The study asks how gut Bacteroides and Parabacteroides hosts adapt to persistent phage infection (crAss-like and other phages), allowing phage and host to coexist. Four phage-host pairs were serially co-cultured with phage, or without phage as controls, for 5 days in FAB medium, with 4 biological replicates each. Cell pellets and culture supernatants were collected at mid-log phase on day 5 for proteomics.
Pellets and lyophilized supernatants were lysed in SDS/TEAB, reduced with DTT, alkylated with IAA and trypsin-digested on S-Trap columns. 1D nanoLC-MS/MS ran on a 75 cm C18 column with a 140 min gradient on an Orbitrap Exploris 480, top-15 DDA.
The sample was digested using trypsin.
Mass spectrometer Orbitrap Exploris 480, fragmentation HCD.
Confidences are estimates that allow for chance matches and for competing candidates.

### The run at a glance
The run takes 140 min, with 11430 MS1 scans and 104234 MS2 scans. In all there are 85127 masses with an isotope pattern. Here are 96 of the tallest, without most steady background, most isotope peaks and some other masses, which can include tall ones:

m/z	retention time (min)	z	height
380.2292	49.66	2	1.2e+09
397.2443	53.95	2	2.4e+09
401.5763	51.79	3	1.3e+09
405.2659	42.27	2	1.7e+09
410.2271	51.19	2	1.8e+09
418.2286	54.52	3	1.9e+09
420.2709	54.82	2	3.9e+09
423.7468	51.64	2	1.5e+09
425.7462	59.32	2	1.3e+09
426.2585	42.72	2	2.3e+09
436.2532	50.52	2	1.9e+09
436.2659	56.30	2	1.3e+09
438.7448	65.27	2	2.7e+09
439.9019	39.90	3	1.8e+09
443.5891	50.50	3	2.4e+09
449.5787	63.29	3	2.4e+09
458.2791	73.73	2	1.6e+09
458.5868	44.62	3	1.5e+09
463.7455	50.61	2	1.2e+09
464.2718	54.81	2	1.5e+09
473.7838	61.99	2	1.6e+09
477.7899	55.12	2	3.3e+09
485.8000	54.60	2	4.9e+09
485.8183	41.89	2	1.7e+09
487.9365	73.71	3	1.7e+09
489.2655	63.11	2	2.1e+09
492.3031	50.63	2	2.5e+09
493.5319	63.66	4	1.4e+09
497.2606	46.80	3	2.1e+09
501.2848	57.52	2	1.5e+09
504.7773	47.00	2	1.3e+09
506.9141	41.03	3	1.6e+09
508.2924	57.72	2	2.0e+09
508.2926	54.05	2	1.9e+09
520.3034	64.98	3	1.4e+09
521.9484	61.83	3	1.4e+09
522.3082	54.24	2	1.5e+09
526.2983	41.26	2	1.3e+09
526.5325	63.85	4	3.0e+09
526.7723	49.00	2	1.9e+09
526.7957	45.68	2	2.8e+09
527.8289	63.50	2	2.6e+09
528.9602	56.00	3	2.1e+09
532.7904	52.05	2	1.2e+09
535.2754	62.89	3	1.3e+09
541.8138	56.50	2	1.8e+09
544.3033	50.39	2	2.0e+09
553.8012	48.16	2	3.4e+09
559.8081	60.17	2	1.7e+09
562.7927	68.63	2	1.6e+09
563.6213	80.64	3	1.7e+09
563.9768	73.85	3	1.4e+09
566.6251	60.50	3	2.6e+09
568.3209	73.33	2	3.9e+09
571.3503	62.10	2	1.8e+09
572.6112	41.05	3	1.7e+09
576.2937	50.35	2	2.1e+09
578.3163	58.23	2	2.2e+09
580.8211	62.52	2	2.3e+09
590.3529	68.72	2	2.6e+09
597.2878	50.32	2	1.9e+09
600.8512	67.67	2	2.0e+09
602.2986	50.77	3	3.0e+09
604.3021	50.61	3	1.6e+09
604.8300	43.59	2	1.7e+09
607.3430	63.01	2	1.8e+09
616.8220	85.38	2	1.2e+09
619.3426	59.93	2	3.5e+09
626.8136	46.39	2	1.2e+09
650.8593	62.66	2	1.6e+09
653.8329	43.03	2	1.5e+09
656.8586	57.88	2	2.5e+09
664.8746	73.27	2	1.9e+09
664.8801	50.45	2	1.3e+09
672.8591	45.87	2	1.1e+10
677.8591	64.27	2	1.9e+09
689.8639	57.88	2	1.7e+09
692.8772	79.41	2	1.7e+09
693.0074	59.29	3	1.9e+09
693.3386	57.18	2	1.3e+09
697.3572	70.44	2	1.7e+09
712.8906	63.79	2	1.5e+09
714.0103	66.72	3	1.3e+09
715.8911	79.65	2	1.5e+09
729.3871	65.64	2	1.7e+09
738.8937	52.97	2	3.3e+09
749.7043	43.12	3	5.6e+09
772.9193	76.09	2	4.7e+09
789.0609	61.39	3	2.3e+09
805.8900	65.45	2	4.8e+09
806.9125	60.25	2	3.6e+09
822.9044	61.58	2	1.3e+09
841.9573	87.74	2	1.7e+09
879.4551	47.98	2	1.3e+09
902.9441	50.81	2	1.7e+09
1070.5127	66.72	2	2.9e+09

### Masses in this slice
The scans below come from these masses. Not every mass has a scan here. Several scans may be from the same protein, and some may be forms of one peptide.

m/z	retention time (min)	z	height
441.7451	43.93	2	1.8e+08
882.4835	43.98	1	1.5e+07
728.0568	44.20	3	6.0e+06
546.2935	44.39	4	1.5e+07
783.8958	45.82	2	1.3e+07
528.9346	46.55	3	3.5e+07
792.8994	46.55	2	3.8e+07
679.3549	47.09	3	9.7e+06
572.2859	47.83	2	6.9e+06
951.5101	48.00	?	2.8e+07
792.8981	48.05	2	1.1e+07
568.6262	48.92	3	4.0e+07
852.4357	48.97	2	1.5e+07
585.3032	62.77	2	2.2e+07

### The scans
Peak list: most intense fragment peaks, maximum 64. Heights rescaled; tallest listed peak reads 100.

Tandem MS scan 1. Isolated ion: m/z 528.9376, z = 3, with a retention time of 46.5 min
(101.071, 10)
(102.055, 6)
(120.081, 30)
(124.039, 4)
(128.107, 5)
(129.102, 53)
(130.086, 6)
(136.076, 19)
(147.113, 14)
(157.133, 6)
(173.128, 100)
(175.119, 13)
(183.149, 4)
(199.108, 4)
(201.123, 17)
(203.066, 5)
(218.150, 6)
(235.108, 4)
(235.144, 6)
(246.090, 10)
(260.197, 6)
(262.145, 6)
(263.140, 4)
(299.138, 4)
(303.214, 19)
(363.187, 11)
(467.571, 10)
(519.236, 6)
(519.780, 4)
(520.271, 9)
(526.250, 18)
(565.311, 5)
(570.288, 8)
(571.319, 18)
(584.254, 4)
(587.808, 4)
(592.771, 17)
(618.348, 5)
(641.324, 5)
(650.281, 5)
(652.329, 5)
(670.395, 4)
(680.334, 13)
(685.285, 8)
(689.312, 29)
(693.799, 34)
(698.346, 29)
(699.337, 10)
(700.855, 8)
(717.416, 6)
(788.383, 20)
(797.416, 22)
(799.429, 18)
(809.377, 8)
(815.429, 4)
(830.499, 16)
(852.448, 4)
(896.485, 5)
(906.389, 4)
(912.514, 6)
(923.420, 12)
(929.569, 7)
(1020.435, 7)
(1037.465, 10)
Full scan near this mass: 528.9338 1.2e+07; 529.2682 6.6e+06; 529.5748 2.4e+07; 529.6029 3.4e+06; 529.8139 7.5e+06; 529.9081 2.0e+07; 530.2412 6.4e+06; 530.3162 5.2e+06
ID: KPTDGAAGVVYYTDK, probability 99%
Protein: Cell surface protein (DWX27_23740, A0AAQ0LIL2, Bacteroides intestinalis)
Fragment annotation: 129.102 y1-H2O, 130.086 y1-NH3, 136.076 imm(Y), 147.113 y1, 363.187 y3, 526.250 y4, 570.288 b6, 641.324 b7, 689.312 y5, 698.346 b8, 788.383 y6, 797.416 b9, 896.485 b10
Another precursor seems to contribute: TVSDFNNEDFDKR [z=3] - 175.119 y1, 201.123 b2, 303.214 y2, 565.311 y4, 680.334 y5, 809.377 y6, 923.420 y7, 1037.465 y8

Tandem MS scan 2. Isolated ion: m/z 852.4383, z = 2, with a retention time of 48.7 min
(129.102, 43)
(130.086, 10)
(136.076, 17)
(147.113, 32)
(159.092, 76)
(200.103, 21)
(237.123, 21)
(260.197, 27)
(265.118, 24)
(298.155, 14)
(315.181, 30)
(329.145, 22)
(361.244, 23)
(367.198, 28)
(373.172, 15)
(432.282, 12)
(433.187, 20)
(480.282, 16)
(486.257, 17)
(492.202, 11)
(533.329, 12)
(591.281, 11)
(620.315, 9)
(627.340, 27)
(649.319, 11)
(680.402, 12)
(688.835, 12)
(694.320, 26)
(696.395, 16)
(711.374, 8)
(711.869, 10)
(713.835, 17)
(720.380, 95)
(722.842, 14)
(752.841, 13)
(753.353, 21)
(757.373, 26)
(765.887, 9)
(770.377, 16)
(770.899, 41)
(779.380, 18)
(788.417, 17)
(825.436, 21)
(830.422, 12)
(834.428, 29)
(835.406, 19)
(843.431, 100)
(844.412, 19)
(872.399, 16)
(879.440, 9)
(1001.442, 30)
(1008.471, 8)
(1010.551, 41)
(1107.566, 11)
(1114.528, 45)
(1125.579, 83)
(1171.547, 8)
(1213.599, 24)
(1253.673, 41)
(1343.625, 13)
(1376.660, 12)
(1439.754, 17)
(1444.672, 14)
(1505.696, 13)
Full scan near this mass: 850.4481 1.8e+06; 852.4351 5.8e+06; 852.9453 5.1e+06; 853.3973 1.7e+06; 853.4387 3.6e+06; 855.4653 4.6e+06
ID: YTWKDGKEYTATLK, probability 99%
Protein: Cell surface protein (DWX27_23740, A0AAQ0LIL2, Bacteroides intestinalis)
Fragment annotation: 129.102 y1-H2O, 130.086 y1-NH3, 136.076 imm(Y), 147.113 y1, 159.092 imm(W), 237.123 a2, 260.197 y2, 265.118 b2, 315.181 internal-WK, 361.244 y3, 432.282 y4, 433.187 b3-H2O, 533.329 y5, 627.340 y11++, 694.320 b5, 696.395 y6, 711.374 y12-H2O++, 711.869 y12-NH3++, 713.835 b12-H2O++, 720.380 y12++, 722.842 b12++, 770.377 b13-H2O++, 770.899 y13++, 779.380 b13++, 825.436 y7, 843.431 p-H2O++, 879.440 b7, 1008.471 b8, 1010.551 y9, 1107.566 y10-H2O, 1125.579 y10, 1171.547 b9, 1253.673 y11, 1343.625 b11, 1439.754 y12, 1444.672 b12
Another precursor seems to contribute: AQEYVIEDHGQYPR [z=2] - 200.103 b2, 329.145 b3, 591.281 b5, 620.315 y5, 757.373 y6, 872.399 y7, 1001.442 y8, 1114.528 y9, 1213.599 y10, 1376.660 y11, 1505.696 y12

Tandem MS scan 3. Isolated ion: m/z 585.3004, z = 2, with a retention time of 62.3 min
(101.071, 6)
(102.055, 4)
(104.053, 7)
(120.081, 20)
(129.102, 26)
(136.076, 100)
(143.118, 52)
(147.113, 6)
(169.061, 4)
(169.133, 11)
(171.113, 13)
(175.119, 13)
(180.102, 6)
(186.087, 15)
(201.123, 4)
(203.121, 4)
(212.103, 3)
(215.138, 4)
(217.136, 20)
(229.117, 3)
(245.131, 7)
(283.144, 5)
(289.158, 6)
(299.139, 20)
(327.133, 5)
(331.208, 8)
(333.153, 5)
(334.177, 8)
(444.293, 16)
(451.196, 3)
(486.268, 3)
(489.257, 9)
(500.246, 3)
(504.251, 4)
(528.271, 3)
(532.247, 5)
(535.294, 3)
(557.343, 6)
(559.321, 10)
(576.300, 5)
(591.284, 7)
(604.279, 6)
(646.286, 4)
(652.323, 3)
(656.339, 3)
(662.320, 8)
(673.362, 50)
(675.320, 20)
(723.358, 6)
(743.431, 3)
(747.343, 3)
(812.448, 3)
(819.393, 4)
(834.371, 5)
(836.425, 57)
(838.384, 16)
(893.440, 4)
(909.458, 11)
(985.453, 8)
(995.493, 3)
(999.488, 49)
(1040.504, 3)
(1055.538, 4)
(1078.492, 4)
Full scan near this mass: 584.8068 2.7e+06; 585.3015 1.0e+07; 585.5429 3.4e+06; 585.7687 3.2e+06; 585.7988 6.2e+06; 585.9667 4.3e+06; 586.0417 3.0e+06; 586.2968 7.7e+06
ID: GIYYNDLGVR, probability 99%
Protein: Cell surface protein (DWX27_23740, A0AAQ0LIL2, Bacteroides intestinalis)
Fragment annotation: 136.076 imm(Y), 143.118 a2, 171.113 b2, 175.119 y1, 201.123 internal-DL-CO, 229.117 internal-DL, 299.139 internal-YY-CO, 327.133 internal-YY, 331.208 y3, 334.177 b3, 444.293 y4, 500.246 y8++, 559.321 y5, 576.300 p-H2O++, 656.339 y6-NH3, 673.362 y6, 819.393 y7-NH3, 836.425 y7, 999.488 y8

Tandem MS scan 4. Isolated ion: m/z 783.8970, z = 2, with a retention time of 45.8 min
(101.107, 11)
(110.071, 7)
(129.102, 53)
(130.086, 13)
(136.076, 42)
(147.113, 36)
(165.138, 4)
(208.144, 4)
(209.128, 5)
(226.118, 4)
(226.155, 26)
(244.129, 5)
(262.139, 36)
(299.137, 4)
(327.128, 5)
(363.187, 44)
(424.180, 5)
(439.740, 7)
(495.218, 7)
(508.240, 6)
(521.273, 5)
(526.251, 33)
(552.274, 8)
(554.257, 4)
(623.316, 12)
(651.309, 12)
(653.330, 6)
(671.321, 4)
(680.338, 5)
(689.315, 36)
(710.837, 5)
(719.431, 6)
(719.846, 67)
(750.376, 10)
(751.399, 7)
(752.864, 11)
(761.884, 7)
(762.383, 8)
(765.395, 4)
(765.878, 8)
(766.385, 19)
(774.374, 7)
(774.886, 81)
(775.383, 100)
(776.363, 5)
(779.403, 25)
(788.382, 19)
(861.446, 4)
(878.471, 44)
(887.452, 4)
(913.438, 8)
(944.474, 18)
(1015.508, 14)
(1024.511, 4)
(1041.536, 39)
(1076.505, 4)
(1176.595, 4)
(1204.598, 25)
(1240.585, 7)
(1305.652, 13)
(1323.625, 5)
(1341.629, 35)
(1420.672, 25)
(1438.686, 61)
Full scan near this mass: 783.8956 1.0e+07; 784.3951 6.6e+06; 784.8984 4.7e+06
Against scan 1, the neutral mass is about 18.01 Da lighter. Recurring here: that scan's y1, y3, y4, y5 and y6. Moved by the same mass: scan 1's b6 to 552.274, b7 to 623.316, b8 to 680.338, b9 to 779.403, b10 to 878.471.
ID: KPTD(-h2o)GAAGVVYYTDK, probability 80%; alternatively another sequence or form, probability 20%
Protein: Cell surface protein (DWX27_23740, A0AAQ0LIL2, Bacteroides intestinalis), if the peptide is right
Fragment annotation: 101.107 a1, 129.102 y1-H2O, 130.086 y1-NH3, 136.076 imm(Y), 147.113 y1, 208.144 b2-H2O, 209.128 b2-NH3, 226.155 b2, 244.129 y2-H2O, 262.139 y2, 327.128 internal-TD(-h2o)GA, 363.187 y3, 424.180 internal-PTD(-h2o)GA, 439.740 b10++, 495.218 internal-PTD(-h2o)GAA, 508.240 y4-H2O, 521.273 b11++, 526.251 y4, 552.274 b6, 623.316 b7, 653.330 b13++, 671.321 y13++, 680.338 b8, 689.315 y5, 710.837 b14++, 719.846 y14++, 762.383 b9-NH3, 774.886 p-H2O++, 775.383 p-NH3++, 779.403 b9, 788.382 y6, 861.446 b10-NH3, 878.471 b10, 887.452 y7, 944.474 y8, 1015.508 y9, 1024.511 b11-NH3, 1041.536 b11, 1204.598 b12, 1240.585 y12, 1305.652 b13, 1323.625 y13-H2O, 1341.629 y13, 1420.672 b14, 1438.686 y14

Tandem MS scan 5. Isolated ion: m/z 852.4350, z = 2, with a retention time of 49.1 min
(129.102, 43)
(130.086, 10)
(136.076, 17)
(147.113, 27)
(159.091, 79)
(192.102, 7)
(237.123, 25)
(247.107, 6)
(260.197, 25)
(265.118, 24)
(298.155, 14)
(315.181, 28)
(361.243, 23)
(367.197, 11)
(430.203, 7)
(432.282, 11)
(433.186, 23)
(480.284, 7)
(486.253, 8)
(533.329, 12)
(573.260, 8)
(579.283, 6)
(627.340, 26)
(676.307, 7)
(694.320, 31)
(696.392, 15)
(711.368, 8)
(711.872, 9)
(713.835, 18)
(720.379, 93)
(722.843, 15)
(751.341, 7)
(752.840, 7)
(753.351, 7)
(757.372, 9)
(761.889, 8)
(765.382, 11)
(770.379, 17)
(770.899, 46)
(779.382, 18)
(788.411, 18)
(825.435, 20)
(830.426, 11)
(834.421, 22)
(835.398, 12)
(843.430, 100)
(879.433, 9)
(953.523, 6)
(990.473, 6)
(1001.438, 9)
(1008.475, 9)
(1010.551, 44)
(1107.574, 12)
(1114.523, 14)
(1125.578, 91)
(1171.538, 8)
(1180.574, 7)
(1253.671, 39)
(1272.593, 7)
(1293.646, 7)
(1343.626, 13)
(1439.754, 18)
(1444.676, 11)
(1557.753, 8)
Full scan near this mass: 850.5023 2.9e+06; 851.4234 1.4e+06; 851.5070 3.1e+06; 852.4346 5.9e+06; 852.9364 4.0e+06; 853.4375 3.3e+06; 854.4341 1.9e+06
The same precursor as scan 2 and at about the same time. The peaks in common include that scan's y7, y9, y10, y11, y11++, y12, y12++ and y13++.
ID: YTWKDGKEYTATLK, probability 99%
Protein: Cell surface protein (DWX27_23740, A0AAQ0LIL2, Bacteroides intestinalis)
Fragment annotation: 129.102 y1-H2O, 130.086 y1-NH3, 136.076 imm(Y), 147.113 y1, 159.091 imm(W), 237.123 a2, 247.107 b2-H2O, 260.197 y2, 265.118 b2, 315.181 internal-WK, 361.243 y3, 432.282 y4, 433.186 b3-H2O, 533.329 y5, 627.340 y11++, 676.307 b5-H2O, 694.320 b5, 696.392 y6, 711.368 y12-H2O++, 711.872 y12-NH3++, 713.835 b12-H2O++, 720.379 y12++, 722.843 b12++, 751.341 b6, 770.379 b13-H2O++, 770.899 y13++, 779.382 b13++, 825.435 y7, 843.430 p-H2O++, 879.433 b7, 953.523 y8, 990.473 b8-H2O, 1008.475 b8, 1010.551 y9, 1107.574 y10-H2O, 1125.578 y10, 1171.538 b9, 1253.671 y11, 1272.593 b10, 1343.626 b11, 1439.754 y12, 1444.676 b12, 1557.753 b13

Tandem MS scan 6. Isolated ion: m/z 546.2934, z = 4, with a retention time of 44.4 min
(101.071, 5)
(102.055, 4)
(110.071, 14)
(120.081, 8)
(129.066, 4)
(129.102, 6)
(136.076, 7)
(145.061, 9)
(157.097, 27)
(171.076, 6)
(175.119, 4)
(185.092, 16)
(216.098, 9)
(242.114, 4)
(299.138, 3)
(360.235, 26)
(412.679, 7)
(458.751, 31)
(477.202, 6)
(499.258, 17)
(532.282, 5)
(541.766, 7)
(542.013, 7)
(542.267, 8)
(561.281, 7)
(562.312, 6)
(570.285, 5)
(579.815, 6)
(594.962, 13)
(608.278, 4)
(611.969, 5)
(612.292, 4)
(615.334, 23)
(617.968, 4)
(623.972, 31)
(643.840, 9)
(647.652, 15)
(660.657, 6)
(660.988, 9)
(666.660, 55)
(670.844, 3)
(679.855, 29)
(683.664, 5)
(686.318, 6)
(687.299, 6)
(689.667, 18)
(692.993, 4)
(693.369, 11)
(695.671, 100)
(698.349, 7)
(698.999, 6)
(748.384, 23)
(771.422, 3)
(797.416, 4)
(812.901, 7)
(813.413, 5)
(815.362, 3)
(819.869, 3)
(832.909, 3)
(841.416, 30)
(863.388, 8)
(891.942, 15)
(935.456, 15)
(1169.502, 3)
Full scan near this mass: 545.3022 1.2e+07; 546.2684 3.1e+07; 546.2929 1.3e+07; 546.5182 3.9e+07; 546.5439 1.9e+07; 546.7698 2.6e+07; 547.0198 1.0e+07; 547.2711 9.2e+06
Relative to scan 1, this peptide measures about 597.35 Da heavier. The peaks in common include that scan's b6, b8 and b9.
ID: KPTDGAAGVVYYTDKNVAGKK, probability 90%
Protein: Cell surface protein (DWX27_23740, A0AAQ0LIL2, Bacteroides intestinalis)
Fragment annotation: 129.102 y1-H2O, 136.076 imm(Y), 499.258 b5, 562.312 y10++, 570.285 b6, 643.840 y11++, 693.369 y12++, 698.349 b8, 771.422 y14++, 797.416 b9

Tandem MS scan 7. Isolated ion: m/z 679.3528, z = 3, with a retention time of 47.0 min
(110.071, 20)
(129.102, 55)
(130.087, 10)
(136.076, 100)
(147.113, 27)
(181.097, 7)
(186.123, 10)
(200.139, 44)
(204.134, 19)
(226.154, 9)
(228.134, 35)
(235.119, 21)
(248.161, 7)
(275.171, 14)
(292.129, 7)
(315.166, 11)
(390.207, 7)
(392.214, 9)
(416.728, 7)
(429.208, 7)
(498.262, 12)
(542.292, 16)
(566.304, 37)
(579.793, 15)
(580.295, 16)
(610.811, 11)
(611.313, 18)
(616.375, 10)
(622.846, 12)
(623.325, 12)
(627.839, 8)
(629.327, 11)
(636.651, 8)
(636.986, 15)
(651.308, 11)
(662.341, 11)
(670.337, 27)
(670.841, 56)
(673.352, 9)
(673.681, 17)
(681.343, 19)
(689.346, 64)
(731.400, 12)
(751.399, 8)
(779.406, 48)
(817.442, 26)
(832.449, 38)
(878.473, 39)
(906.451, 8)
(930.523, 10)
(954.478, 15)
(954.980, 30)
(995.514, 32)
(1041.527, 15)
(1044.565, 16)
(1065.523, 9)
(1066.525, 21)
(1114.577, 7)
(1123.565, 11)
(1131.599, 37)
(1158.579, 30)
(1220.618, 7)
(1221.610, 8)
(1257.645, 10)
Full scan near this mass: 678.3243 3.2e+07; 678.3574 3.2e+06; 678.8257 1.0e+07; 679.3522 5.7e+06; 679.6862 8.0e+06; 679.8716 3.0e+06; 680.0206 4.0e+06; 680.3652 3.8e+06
ID: KPTD(-h2o)GAAGVVYYTDKNVAGK, probability 50%; alternatively KPT(-h2o)DGAAGVVYYTDKNVAGK, probability 35%; alternatively another sequence or form, probability 15%
These differ only in where the modification sits.
Protein: Cell surface protein (DWX27_23740, A0AAQ0LIL2, Bacteroides intestinalis)
Fragment annotation for the leading candidate: 129.102 y1-H2O, 130.087 y1-NH3, 136.076 imm(Y), 147.113 y1, 186.123 y2-H2O, 204.134 y2, 226.154 b2, 228.134 internal-AGV, 275.171 y3, 390.207 b9++, 416.728 y8++, 498.262 y9++, 579.793 y10++, 580.295 y10++ iso1, 616.375 y6, 629.327 y11++, 636.651 y19+++, 636.986 y19+++ iso1, 673.352 p-H2O+++, 673.681 p-NH3+++, 731.400 y7, 779.406 b9, 832.449 y8, 878.473 b10, 954.478 y19++, 954.980 y19++ iso1, 995.514 y9, 1041.527 b11, 1158.579 y10, 1257.645 y11

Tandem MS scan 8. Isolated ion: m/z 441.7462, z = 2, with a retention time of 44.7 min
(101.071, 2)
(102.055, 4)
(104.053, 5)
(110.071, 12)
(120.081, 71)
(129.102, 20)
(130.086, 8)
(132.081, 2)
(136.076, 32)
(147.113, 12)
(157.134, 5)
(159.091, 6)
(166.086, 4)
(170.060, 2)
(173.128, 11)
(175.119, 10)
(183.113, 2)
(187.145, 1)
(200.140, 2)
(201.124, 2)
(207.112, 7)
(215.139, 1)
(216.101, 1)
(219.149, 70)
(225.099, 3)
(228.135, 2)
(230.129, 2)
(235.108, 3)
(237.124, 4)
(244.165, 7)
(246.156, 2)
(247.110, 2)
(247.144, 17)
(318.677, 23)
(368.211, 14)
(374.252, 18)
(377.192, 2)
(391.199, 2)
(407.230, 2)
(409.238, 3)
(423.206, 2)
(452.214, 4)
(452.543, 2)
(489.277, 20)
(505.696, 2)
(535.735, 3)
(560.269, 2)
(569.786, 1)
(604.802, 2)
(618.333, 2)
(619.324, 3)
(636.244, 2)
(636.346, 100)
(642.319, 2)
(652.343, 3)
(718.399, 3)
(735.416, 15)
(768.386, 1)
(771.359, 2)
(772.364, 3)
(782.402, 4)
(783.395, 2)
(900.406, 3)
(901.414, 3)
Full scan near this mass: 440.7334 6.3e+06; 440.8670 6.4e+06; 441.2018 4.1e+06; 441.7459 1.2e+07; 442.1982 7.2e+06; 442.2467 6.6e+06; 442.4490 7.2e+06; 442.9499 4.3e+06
ID: FVFDKAR, probability 99%
Protein: Cell surface protein (DWX27_23740, A0AAQ0LIL2, Bacteroides intestinalis)
Fragment annotation: 120.081 imm(F), 175.119 y1, 200.140 internal-KA, 219.149 a2, 246.156 y2, 247.144 b2, 318.677 y5++, 368.211 y6++, 374.252 y3, 391.199 internal-FDK, 489.277 y4, 618.333 y5-H2O, 619.324 b5-H2O, 636.346 y5, 735.416 y6

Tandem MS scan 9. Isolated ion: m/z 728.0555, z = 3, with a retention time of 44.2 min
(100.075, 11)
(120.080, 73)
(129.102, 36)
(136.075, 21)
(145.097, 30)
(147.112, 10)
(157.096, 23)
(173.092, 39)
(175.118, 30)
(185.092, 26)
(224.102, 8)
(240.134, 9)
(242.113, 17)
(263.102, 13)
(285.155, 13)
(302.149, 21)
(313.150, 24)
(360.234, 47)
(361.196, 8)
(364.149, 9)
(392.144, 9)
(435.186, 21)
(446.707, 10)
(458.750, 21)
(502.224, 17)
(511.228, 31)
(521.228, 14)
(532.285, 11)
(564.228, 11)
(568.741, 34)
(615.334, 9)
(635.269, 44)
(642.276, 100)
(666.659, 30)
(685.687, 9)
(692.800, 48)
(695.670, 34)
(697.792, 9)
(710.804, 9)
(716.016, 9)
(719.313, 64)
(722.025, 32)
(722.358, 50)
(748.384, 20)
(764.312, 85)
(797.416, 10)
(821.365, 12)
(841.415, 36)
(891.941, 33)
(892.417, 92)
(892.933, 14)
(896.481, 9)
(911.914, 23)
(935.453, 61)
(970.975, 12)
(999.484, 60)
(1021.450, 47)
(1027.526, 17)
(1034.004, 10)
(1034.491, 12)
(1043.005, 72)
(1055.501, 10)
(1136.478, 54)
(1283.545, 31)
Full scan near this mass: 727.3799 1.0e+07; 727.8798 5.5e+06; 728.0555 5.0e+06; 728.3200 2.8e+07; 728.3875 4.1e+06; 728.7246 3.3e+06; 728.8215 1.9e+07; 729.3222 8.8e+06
Relative to scan 1, the neutral mass is about 597.35 Da heavier. The peaks in common include that scan's b9, b10 and y1.
ID: KPTDGAAGVVYYTDKNVAGKK, probability 60%; alternatively another sequence or form, probability 40%
Protein: Cell surface protein (DWX27_23740, A0AAQ0LIL2, Bacteroides intestinalis), if the peptide is right
Fragment annotation: 129.102 y1-H2O, 136.075 imm(Y), 147.112 y1, 797.416 b9, 896.481 b10, 1027.526 y20++
Another precursor seems to contribute: ATFDEKENC(cam)WR [z=2] - 173.092 b2, 175.118 y1, 361.196 y2, 435.186 b4, 521.228 y3, 564.228 b5, 635.269 y4, 764.312 y5, 821.365 b7, 1021.450 y7, 1136.478 y8, 1283.545 y9

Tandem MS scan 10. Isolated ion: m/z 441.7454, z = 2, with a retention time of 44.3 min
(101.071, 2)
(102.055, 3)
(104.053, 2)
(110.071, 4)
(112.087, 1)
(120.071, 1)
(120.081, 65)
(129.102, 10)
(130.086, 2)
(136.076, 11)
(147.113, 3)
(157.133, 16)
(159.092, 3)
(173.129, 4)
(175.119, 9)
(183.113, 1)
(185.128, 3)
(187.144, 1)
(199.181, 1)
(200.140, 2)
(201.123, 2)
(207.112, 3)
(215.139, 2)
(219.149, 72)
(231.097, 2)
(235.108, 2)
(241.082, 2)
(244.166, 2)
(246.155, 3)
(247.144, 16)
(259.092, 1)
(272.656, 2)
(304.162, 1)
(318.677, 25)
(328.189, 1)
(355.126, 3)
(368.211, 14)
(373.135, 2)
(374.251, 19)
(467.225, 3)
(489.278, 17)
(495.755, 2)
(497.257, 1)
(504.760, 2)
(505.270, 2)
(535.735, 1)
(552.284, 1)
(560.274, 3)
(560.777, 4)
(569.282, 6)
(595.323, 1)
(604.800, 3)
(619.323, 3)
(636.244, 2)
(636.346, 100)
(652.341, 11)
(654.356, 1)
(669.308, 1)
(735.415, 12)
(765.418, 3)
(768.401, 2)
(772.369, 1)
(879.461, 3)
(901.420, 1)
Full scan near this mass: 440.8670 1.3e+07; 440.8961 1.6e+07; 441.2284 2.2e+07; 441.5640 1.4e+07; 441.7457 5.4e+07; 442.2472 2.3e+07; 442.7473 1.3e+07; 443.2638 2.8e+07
The same precursor as scan 8 and at about the same time. Recurring here: that scan's y1, y2, y3, y4, y5, y5++, y6 and y6++.
ID: FVFDKAR, probability 99%
Protein: Cell surface protein (DWX27_23740, A0AAQ0LIL2, Bacteroides intestinalis)
Fragment annotation: 112.087 imm(R-NH3), 120.081 imm(F), 175.119 y1, 200.140 internal-KA, 219.149 a2, 246.155 y2, 247.144 b2, 318.677 y5++, 368.211 y6++, 374.251 y3, 489.278 y4, 619.323 b5-H2O, 636.346 y5, 735.415 y6

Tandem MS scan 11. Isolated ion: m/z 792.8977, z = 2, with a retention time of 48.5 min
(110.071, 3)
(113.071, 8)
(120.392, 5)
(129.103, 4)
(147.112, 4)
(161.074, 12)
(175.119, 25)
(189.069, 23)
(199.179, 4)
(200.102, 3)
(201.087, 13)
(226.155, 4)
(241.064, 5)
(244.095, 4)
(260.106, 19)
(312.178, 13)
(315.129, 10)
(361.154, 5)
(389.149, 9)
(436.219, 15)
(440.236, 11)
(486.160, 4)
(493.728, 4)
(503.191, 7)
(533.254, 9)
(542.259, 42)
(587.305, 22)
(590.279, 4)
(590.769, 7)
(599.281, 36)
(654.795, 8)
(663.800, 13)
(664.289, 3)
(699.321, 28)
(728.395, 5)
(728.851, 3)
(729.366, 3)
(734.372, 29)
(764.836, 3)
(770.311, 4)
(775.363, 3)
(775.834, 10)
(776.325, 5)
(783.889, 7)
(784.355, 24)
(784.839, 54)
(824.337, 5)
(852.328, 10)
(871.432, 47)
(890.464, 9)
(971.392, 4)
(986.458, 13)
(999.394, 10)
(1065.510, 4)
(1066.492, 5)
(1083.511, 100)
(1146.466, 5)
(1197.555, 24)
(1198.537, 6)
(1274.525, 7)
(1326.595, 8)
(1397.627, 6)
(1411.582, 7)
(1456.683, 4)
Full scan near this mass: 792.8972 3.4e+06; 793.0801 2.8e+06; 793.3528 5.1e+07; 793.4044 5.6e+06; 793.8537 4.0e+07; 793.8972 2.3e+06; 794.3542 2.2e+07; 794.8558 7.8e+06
ID: KPTDGAAGVVYYTDK, probability 60%; alternatively another sequence or form, probability 40%
Protein: Cell surface protein (DWX27_23740, A0AAQ0LIL2, Bacteroides intestinalis), if the peptide is right
Fragment annotation: 129.103 y1-H2O, 147.112 y1, 226.155 b2, 440.236 b10-NH3++, 728.851 y14++, 783.889 p-H2O++, 1456.683 y14
Another precursor seems to contribute: GMAENPDHFFQHR [z=2] - 175.119 y1, 189.069 b2, 260.106 b3, 312.178 y2, 389.149 b4, 503.191 b5, 587.305 y4, 734.372 y5, 852.328 b8, 871.432 y6, 986.458 y7, 999.394 b9, 1083.511 y8, 1146.466 b10, 1197.555 y9, 1274.525 b11, 1326.595 y10, 1397.627 y11, 1411.582 b12

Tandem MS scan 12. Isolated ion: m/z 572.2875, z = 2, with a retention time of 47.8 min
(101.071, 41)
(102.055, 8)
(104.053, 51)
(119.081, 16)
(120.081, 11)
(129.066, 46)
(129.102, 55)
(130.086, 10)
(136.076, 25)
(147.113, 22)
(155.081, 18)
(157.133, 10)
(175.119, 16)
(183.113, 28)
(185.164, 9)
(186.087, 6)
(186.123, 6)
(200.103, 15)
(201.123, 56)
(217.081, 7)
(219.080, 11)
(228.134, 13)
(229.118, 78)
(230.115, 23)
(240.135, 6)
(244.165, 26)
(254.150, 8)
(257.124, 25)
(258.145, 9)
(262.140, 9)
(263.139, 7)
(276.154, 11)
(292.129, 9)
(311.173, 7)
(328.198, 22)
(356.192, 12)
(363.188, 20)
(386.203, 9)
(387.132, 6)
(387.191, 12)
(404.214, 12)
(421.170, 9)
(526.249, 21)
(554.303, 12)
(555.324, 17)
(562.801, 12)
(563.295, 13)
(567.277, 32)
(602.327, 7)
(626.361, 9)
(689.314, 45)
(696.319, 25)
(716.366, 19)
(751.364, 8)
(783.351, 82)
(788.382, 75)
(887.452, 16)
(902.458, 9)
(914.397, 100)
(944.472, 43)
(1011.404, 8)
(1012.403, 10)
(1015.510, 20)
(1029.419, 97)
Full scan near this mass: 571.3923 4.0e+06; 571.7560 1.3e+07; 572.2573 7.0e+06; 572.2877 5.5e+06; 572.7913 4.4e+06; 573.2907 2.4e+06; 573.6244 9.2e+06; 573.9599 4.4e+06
Relative to scan 1, the neutral mass is about 441.23 Da lighter. The peaks in common include scan 1's y1, y3, y4, y5 and y6. Moved by the same mass: scan 1's b9 to 356.192 (b5 here).
ID: GAAGVVYYTDK, probability 99%
Protein: Cell surface protein (DWX27_23740, A0AAQ0LIL2, Bacteroides intestinalis)
Fragment annotation: 101.071 a2, 129.066 b2, 129.102 y1-H2O, 130.086 y1-NH3, 136.076 imm(Y), 147.113 y1, 200.103 b3, 228.134 internal-AGV, 257.124 b4, 262.140 y2, 328.198 a5, 356.192 b5, 363.188 y3, 526.249 y4, 689.314 y5, 788.382 y6, 887.452 y7, 944.472 y8, 1015.510 y9

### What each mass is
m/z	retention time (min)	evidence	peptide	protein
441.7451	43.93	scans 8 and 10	FVFDKAR	Cell surface protein (A0AAQ0LIL2)
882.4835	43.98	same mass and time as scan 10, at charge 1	FVFDKAR	Cell surface protein (A0AAQ0LIL2)
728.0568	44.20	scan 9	KPTDGAAGVVYYTDKNVAGKK (uncertain)	Cell surface protein (A0AAQ0LIL2), if the peptide is right
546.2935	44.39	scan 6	KPTDGAAGVVYYTDKNVAGKK	Cell surface protein (A0AAQ0LIL2)
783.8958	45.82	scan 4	KPTD(-h2o)GAAGVVYYTDK (uncertain)	Cell surface protein (A0AAQ0LIL2), if the peptide is right
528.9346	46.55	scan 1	KPTDGAAGVVYYTDK	Cell surface protein (A0AAQ0LIL2)
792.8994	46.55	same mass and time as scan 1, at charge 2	KPTDGAAGVVYYTDK	Cell surface protein (A0AAQ0LIL2)
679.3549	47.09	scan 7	KPTD(-h2o)GAAGVVYYTDKNVAGK (site uncertain)	Cell surface protein (A0AAQ0LIL2)
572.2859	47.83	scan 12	GAAGVVYYTDK	Cell surface protein (A0AAQ0LIL2)
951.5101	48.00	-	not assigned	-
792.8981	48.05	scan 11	KPTDGAAGVVYYTDK (uncertain)	Cell surface protein (A0AAQ0LIL2), if the peptide is right
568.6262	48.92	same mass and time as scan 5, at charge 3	YTWKDGKEYTATLK	Cell surface protein (A0AAQ0LIL2)
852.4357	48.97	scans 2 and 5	YTWKDGKEYTATLK	Cell surface protein (A0AAQ0LIL2)
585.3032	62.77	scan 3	GIYYNDLGVR	Cell surface protein (A0AAQ0LIL2)

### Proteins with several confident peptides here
- Scans 1, 2, 3, 5, 6, 7, 8, 10 and 12: 7 peptides of Cell surface protein (DWX27_23740, A0AAQ0LIL2, Bacteroides intestinalis). These scans cover residues 718-738, 759-775 and 781-794 of its 1050 residues. Scans 4, 9 and 11 may belong here too.